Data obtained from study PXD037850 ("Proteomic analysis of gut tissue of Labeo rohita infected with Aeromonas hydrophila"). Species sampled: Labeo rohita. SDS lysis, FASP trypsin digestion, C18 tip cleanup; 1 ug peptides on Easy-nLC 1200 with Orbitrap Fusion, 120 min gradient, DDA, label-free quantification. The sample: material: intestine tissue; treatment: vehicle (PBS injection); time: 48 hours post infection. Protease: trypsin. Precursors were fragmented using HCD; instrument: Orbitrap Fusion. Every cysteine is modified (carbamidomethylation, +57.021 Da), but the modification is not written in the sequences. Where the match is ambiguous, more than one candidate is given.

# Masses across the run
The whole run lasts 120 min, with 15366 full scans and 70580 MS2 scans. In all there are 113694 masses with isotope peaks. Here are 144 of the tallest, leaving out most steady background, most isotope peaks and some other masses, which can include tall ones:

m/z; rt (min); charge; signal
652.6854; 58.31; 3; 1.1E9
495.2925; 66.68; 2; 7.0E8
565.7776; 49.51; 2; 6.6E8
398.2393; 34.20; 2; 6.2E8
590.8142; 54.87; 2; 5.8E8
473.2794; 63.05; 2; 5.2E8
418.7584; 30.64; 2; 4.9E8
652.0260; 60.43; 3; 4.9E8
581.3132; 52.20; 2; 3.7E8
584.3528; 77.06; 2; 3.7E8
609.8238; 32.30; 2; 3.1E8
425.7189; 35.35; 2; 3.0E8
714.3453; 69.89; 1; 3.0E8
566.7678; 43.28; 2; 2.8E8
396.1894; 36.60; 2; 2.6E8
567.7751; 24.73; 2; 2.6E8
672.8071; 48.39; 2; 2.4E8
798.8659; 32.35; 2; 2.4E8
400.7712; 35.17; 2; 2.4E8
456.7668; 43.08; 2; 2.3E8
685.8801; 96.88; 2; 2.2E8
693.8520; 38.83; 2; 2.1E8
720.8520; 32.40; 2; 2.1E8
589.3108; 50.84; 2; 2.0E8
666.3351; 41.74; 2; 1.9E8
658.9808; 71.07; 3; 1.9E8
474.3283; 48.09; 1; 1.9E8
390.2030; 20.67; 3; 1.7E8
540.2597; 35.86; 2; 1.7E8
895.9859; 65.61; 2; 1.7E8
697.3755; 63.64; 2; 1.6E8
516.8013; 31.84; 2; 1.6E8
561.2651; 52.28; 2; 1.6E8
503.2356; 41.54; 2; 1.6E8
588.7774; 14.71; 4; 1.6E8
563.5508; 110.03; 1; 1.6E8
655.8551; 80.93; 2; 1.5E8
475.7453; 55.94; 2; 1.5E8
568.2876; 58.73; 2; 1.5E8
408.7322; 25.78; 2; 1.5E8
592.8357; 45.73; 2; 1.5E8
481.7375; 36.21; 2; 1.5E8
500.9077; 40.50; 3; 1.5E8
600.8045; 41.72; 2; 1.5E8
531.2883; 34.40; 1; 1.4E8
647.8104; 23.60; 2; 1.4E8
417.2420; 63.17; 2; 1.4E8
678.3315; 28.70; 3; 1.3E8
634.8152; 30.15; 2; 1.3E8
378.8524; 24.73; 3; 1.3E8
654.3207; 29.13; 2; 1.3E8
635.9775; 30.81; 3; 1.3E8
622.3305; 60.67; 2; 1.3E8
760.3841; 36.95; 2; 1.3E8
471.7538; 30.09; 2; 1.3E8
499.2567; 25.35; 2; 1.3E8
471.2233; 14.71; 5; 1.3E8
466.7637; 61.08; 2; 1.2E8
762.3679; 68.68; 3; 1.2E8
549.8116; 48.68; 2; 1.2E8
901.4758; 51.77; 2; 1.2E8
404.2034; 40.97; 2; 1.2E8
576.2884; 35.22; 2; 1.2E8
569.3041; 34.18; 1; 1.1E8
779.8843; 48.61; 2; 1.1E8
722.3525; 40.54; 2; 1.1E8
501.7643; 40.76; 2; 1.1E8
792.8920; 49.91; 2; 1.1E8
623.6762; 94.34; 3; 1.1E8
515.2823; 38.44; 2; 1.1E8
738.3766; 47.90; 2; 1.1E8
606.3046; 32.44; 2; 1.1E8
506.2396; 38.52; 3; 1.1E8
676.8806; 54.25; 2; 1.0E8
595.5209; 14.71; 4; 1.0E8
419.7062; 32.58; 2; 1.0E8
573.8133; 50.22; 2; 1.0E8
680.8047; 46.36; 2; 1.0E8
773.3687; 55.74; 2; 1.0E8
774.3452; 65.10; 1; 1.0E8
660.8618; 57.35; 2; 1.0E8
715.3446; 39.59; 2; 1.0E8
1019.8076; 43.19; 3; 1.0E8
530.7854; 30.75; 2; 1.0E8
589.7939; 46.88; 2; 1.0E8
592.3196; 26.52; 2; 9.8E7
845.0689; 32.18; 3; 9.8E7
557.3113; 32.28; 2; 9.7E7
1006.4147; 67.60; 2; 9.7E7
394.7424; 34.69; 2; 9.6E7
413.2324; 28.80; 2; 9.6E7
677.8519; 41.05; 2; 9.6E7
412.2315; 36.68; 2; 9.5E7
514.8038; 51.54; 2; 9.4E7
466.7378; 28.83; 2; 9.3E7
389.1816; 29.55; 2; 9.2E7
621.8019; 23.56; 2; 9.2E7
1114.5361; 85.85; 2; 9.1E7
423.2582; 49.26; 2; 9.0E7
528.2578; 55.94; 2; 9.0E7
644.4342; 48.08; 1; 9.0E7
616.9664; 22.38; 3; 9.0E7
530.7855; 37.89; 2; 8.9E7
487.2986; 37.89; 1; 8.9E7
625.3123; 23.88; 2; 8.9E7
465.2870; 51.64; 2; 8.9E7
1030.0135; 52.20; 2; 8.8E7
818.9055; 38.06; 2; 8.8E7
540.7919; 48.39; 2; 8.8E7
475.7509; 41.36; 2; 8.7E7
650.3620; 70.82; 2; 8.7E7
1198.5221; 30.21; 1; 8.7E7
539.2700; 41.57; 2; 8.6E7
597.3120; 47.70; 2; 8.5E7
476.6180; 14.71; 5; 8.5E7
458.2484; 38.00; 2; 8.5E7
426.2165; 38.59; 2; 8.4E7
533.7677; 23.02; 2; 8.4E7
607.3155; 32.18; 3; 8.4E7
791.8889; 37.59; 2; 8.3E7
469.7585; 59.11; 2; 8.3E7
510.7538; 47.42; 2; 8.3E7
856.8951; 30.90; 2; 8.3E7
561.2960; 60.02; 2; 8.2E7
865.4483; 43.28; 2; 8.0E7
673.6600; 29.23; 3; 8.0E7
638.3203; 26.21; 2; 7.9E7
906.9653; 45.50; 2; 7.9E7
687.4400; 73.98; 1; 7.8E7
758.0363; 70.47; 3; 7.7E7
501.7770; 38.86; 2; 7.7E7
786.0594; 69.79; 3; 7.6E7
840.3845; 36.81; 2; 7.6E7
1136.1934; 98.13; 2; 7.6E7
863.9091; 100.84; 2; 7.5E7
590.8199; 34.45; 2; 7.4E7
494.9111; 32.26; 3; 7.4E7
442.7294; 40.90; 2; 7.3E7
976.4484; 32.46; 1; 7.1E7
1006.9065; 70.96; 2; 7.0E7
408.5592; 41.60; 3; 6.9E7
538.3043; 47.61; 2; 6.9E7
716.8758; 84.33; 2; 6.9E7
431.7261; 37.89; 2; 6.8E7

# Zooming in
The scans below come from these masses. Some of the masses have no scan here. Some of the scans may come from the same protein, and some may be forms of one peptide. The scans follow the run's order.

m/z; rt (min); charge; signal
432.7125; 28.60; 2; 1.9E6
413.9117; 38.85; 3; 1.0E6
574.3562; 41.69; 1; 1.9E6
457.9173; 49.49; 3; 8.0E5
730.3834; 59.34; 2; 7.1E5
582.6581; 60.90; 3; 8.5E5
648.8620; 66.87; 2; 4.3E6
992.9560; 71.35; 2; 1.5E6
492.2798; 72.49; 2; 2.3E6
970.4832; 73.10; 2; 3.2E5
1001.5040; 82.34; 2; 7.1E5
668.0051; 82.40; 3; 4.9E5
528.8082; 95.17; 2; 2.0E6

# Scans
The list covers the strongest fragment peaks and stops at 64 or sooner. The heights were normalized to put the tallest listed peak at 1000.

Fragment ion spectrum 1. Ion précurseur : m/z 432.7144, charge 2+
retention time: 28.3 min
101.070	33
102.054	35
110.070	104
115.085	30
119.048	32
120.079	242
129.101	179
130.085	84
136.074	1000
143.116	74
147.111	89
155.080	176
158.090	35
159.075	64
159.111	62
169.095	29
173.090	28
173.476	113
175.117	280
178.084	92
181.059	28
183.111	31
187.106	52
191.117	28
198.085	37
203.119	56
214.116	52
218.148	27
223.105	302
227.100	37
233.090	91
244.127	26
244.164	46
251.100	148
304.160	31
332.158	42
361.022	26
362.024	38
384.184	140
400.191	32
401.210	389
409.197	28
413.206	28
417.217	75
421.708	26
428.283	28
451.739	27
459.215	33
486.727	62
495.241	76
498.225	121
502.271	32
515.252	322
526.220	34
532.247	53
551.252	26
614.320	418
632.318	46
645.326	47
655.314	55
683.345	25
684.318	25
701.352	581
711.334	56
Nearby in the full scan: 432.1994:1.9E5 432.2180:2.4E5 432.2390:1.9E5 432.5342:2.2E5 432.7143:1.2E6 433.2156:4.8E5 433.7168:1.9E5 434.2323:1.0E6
Likeliest peptide: YSVNPER
Posterior probability: 99%
Source protein: Neutral cholesterol ester hydrolase 1 (ROHU_000611, A0A498P431)
Fragment assignments:
ion	m/z
imm E	102.054
imm Y	136.074
y_1-NH3	158.090
int. SV-CO	159.111
int. SV-H2O	169.095
y_1	175.117
int. SV	187.106
int. VN	214.116
a_2	223.105
int. PE	227.100
b_2-H2O	233.090
b_2	251.100
y_2	304.160
b_3-H2O	332.158
y_3-NH3	384.184
y_3	401.210
y_4-NH3	498.225
y_4	515.252
y_5	614.320
y_6-H2O	683.345
y_6-NH3	684.318
y_6	701.352

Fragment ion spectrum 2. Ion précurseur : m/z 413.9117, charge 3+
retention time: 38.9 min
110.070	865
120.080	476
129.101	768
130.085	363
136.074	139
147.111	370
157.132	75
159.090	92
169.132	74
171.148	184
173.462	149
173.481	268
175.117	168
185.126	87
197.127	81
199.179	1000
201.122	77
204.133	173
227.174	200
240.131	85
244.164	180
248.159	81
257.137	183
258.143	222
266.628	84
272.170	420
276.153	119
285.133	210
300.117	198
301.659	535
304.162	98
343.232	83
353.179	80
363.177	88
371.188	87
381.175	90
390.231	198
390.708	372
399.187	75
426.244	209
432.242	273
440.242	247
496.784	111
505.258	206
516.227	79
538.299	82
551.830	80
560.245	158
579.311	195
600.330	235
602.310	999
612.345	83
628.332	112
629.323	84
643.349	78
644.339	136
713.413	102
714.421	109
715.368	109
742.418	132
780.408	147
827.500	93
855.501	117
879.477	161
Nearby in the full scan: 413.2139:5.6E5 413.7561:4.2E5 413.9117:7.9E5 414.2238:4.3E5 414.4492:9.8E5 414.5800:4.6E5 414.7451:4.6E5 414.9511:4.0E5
Likeliest peptide: HFLRPEVLTK
Posterior probability: 99%
Source protein: Neutral cholesterol ester hydrolase 1 (ROHU_000611, A0A498P431)
Fragment assignments:
ion	m/z
imm H	110.070
imm F	120.080
y_1-H2O	129.101
y_1-NH3	130.085
y_1	147.111
y_2	248.159
a_2	257.137
b_2	285.133
y_3-H2O	343.232
b_6++	390.708
b_7++	440.242
b_8++	496.784
b_9-H2O++	538.299
y_9++	551.830
b_6	780.408
b_7	879.477

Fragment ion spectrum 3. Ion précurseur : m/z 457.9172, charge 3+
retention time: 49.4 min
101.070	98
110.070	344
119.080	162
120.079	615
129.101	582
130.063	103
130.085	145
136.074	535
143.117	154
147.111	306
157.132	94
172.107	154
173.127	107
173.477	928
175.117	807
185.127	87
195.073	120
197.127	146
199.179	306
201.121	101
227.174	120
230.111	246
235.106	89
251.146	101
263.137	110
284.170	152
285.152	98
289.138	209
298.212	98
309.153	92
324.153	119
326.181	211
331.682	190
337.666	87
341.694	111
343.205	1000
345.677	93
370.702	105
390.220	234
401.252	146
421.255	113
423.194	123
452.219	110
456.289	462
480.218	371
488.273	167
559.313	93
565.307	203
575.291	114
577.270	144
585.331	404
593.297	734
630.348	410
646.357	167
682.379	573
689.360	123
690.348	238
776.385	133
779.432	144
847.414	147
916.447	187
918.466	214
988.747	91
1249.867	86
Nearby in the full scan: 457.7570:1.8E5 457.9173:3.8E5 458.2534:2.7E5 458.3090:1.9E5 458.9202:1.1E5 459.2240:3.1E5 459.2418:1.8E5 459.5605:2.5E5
Likeliest peptide: LDGHGLPPELPAR
Posterior probability: 99%
Source protein: EH domain-containing protein 2 (H4Q32_014268, A0ABQ8LTC3)
Fragment assignments:
ion	m/z
imm H	110.070
y_3++	172.107
y_1	175.117
a_2	201.121
int. PPE	324.153
y_3-NH3	326.181
y_6++	341.694
y_3	343.205
b_7++	345.677
y_7++	390.220
b_4	423.194
a_5	452.219
y_4	456.289
b_5	480.218
a_6	565.307
b_6-H2O	575.291
y_5	585.331
b_6	593.297
y_6	682.379
b_7	690.348
y_7	779.432
b_9	916.447

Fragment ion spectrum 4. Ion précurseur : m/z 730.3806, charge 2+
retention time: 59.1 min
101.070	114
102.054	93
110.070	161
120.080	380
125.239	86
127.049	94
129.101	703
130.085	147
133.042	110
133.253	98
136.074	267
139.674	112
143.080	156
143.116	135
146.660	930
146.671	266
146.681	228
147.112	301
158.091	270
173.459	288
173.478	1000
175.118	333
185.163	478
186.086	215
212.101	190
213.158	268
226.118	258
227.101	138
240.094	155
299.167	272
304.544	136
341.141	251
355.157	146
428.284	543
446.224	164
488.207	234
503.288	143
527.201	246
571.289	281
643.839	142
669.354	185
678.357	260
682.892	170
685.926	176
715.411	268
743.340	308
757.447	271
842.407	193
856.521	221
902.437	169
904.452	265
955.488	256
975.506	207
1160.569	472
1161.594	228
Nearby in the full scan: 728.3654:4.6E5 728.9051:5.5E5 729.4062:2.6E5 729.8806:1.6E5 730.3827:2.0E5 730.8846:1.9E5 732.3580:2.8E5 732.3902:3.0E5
Likeliest peptide: VIEYLVGDGPQNR
Posterior probability: 85%
Source protein: Endoplasmic reticulum junction formation protein lunapark (ROHU_032521, A0A498LG57)
Fragment assignments:
ion	m/z
imm Q	101.070
imm E	102.054
imm Y	136.074
y_1-NH3	158.091
y_1	175.118
a_2	185.163
b_2	213.158
y_5	571.289
y_7	743.340
y_8	842.407
y_9	955.488

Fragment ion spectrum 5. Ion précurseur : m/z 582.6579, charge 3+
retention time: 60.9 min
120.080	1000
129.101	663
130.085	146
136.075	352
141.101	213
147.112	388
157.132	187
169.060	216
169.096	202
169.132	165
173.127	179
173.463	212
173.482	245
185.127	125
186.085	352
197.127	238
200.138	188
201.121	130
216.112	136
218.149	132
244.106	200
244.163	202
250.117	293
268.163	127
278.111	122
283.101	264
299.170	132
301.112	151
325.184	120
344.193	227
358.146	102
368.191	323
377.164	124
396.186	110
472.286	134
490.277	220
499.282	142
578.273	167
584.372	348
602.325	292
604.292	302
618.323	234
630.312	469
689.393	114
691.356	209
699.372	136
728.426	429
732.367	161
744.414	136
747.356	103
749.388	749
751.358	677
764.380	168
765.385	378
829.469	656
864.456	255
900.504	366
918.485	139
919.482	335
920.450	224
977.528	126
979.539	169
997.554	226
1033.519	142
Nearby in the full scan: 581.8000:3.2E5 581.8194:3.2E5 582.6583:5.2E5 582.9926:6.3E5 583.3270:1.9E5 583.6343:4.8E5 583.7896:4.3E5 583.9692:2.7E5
Likeliest peptide: NYKPVFPATGSPNILK
Posterior probability: 99%
Source protein: Neutral cholesterol ester hydrolase 1 (ROHU_000611, A0A498P431)
Fragment assignments:
ion	m/z
imm F	120.080
y_1-H2O	129.101
y_1-NH3	130.085
imm Y	136.075
y_1	147.112
y_4++	244.163
a_2	250.117
b_2	278.111
int. PNI	325.184
int. PVF	344.193
int. KPVF	472.286
y_10-H2O++	490.277
y_10++	499.282
y_5	584.372
b_5	602.325
b_12++	630.312
y_7	728.426
b_6-NH3	732.367
b_6	749.388
y_8	829.469
y_9	900.504
y_10-H2O	979.539
y_10	997.554
Likely co-fragmented peptide: GWNILTNSEK, charge 2, m/z 581.30; its peaks: b_2 244.106, b_3 358.146, y_5 578.273, y_6 691.356, y_8 918.485

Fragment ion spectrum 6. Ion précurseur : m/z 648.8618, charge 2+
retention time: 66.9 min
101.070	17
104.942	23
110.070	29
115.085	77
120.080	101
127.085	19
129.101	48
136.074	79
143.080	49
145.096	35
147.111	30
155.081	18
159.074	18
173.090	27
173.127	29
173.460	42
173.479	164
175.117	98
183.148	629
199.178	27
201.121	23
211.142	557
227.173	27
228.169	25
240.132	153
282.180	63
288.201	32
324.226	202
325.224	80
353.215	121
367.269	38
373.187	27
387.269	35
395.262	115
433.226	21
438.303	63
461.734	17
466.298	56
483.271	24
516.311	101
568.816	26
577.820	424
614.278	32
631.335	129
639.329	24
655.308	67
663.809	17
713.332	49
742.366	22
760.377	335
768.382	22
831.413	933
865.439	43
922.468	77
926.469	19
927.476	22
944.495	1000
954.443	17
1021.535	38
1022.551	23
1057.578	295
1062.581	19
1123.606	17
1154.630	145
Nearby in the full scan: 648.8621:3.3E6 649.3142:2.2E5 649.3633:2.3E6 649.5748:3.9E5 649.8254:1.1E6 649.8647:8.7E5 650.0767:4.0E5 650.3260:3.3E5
Likeliest peptide: AAPLLAEDEVLR
Posterior probability: 99%
Source protein: Neutral cholesterol ester hydrolase 1 (ROHU_000611, A0A498P431)
Fragment assignments:
ion	m/z
a_2	115.085
b_2	143.080
y_1	175.117
int. PL-CO	183.148
int. LL-CO	199.178
int. PL	211.142
int. LL	227.173
b_3	240.132
int. APL	282.180
y_2	288.201
int. PLL	324.226
b_4	353.215
y_3	387.269
int. APLL	395.262
a_5	438.303
b_5	466.298
y_4	516.311
y_10-H2O++	568.816
y_10++	577.820
y_5	631.335
int. PLLAED	639.329
y_6-H2O	742.366
y_6	760.377
y_7	831.413
y_8-NH3	927.476
y_8	944.495
y_9	1057.578
y_10	1154.630

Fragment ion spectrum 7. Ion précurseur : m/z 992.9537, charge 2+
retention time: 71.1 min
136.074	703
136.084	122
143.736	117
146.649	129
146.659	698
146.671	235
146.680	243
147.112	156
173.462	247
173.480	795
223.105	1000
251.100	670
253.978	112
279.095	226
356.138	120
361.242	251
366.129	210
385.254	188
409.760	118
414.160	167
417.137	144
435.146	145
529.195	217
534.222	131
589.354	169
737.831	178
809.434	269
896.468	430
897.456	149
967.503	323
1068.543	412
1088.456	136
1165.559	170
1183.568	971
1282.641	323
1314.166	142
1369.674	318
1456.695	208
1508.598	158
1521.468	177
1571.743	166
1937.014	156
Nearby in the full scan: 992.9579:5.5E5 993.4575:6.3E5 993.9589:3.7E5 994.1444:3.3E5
Likeliest peptide: SYYDSSVDTASGYVETIK
Posterior probability: 99%
Source protein: Apolipoprotein C-II (H4Q32_017628, A0ABQ8LX97)
Fragment assignments:
ion	m/z
imm Y	136.074
y_1	147.112
a_2	223.105
b_2	251.100
int. YD	279.095
y_3	361.242
int. YDS	366.129
b_3	414.160
b_4	529.195
y_5	589.354
y_7	809.434
y_8	896.468
y_9	967.503
y_10	1068.543
y_11-H2O	1165.559
y_11	1183.568
y_12	1282.641
y_13	1369.674
y_14	1456.695
y_15	1571.743

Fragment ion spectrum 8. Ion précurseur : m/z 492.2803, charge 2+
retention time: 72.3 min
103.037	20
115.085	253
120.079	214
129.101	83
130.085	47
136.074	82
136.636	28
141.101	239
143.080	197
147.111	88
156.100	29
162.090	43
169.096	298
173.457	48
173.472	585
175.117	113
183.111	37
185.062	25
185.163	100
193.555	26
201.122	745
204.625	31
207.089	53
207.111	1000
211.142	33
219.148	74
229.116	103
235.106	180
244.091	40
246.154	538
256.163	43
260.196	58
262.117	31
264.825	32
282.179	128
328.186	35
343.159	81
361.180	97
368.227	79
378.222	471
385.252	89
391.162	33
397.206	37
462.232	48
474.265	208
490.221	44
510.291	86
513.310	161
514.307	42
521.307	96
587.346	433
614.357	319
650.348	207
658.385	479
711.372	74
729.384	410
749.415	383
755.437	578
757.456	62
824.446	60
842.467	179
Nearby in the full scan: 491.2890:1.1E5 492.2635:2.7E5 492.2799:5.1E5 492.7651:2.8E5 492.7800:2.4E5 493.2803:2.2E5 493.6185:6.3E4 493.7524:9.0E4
Likeliest peptide: DIPALLDAR
Posterior probability: 99%
Source protein: Neutral cholesterol ester hydrolase 1 (ROHU_000611, A0A498P431)
Fragment assignments:
ion	m/z
y_1	175.117
a_2	201.122
b_2	229.116
y_2	246.154
int. IPA	282.179
y_3	361.180
y_7++	378.222
b_4	397.206
y_4	474.265
b_5	510.291
y_5	587.346
y_6	658.385
y_7	755.437

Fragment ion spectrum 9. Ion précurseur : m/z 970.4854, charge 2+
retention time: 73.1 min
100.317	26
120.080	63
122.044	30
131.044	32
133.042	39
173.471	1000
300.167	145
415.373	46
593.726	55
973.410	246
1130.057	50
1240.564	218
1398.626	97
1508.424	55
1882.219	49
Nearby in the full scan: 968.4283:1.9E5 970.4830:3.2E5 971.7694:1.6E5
Likeliest peptide: WLLQGTPAVPQEEEEGR selected as M+1
Posterior probability: 90%
Source protein: A-kinase anchor 2 isoform X2 (ROHU_010398, A0A498LW78)
Fragment assignments:
ion	m/z
b_2	300.167
y_8	973.410
y_11	1240.564
y_13	1398.626

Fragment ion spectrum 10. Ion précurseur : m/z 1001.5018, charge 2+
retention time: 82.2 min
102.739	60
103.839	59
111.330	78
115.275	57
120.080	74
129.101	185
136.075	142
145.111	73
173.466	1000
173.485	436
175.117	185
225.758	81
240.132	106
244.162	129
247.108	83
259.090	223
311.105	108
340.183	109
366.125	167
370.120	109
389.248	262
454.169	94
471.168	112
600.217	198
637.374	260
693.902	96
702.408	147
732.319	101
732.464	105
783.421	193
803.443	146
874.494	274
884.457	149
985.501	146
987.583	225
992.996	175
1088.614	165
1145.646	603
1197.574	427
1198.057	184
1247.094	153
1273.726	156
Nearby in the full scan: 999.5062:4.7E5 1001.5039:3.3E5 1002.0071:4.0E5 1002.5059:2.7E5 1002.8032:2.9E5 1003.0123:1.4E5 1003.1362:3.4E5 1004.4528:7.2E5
Likeliest peptide: [Gln->pyro-Glu]-QTEEEEKGTIATVVDTLR
Posterior probability: 99%
Source protein: Apolipoprotein C-II (H4Q32_017628, A0ABQ8LX97)
Fragment assignments:
ion	m/z
y_1	175.117
y_3	389.248
b_4	471.168
b_5	600.217
y_12++	637.374
y_6	702.408
y_7	803.443
y_8	874.494
y_9	987.583
parent-NH3++	992.996
y_10	1088.614
y_11	1145.646
y_12	1273.726

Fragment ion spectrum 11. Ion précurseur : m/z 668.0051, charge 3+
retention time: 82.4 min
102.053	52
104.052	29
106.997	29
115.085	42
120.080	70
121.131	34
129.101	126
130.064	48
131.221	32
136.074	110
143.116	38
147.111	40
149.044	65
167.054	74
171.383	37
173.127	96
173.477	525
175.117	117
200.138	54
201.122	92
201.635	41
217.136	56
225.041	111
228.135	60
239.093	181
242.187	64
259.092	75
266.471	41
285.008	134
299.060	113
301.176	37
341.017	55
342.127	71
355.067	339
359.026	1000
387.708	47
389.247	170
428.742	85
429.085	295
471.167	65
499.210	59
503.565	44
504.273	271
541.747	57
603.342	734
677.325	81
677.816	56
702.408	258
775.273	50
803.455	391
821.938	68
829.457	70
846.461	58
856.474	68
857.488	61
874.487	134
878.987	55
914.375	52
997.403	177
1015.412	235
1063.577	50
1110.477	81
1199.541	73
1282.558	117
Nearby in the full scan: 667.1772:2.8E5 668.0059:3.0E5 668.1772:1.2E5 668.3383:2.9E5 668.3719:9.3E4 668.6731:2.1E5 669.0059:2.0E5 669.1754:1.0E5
The same neutral mass as scan 10, in a different charge state and at about the same time. The peaks in common include scan 10's b_4, y_1, y_3, y_6, y_7 and y_8.
Likeliest peptide: [Gln->pyro-Glu]-QTEEEEKGTIATVVDTLR
Posterior probability: 99%
Source protein: Apolipoprotein C-II (H4Q32_017628, A0ABQ8LX97)
Fragment assignments:
ion	m/z
imm E	102.053
int. TV-CO	173.127
y_1	175.117
int. TV	201.122
int. EE	259.092
b_3	342.127
y_3	389.247
y_8-H2O++	428.742
b_4	471.167
b_9-H2O++	499.210
y_4	504.273
y_5	603.342
y_6	702.408
y_7	803.455
y_8-H2O	856.474
y_8	874.487
b_9-H2O	997.403
b_9	1015.412
b_10-H2O	1110.477
b_11	1199.541
b_12-H2O	1282.558

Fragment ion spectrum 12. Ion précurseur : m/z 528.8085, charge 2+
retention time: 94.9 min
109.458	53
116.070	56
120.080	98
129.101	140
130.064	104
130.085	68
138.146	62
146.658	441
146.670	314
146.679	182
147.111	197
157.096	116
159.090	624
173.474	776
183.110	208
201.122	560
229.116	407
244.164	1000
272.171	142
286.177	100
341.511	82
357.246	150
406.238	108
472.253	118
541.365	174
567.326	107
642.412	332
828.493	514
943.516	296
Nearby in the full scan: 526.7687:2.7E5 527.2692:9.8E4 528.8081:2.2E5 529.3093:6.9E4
Likeliest peptide: LDWTALLPK
Posterior probability: 99%
Source protein: Neutral cholesterol ester hydrolase 1 (ROHU_000611, A0A498P431)
Fragment assignments:
ion	m/z
y_1-H2O	129.101
y_1-NH3	130.085
y_1	147.111
imm W	159.090
a_2	201.122
b_2	229.116
y_2	244.164
y_3	357.246
y_7-NH3++	406.238
int. WTAL	472.253
y_5	541.365
y_6	642.412
y_7	828.493
y_8	943.516

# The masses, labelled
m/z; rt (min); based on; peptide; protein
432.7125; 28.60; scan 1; YSVNPER; Neutral cholesterol ester hydrolase 1 (A0A498P431)
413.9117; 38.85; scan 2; HFLRPEVLTK; Neutral cholesterol ester hydrolase 1 (A0A498P431)
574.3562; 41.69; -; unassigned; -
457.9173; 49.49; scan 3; LDGHGLPPELPAR; EH domain-containing protein 2 (A0ABQ8LTC3)
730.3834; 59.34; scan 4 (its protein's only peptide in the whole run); VIEYLVGDGPQNR; Endoplasmic reticulum junction formation protein lunapark (A0A498LG57) (rests on one peptide)
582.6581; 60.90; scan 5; NYKPVFPATGSPNILK; Neutral cholesterol ester hydrolase 1 (A0A498P431)
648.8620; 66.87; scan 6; AAPLLAEDEVLR; Neutral cholesterol ester hydrolase 1 (A0A498P431)
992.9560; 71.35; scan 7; SYYDSSVDTASGYVETIK; Apolipoprotein C-II (A0ABQ8LX97)
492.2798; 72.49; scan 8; DIPALLDAR; Neutral cholesterol ester hydrolase 1 (A0A498P431)
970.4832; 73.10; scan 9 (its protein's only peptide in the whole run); WLLQGTPAVPQEEEEGR selected as M+1; A-kinase anchor 2 isoform X2 (A0A498LW78) (rests on one peptide)
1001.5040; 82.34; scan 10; [Gln->pyro-Glu]-QTEEEEKGTIATVVDTLR; Apolipoprotein C-II (A0ABQ8LX97)
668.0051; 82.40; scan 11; [Gln->pyro-Glu]-QTEEEEKGTIATVVDTLR; Apolipoprotein C-II (A0ABQ8LX97)
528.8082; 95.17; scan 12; LDWTALLPK; Neutral cholesterol ester hydrolase 1 (A0A498P431)

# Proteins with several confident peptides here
- Scans 1, 2, 5, 6, 8 and 12: 6 peptides of Neutral cholesterol ester hydrolase 1 (ROHU_000611, A0A498P431). These scans cover residues 168-184, 286-294 and 299-335 of its 408 residues.
- Scans 7, 10 and 11: 2 peptides of Apolipoprotein C-II (H4Q32_017628, A0ABQ8LX97). These scans cover residues 26-61 of its 101 residues.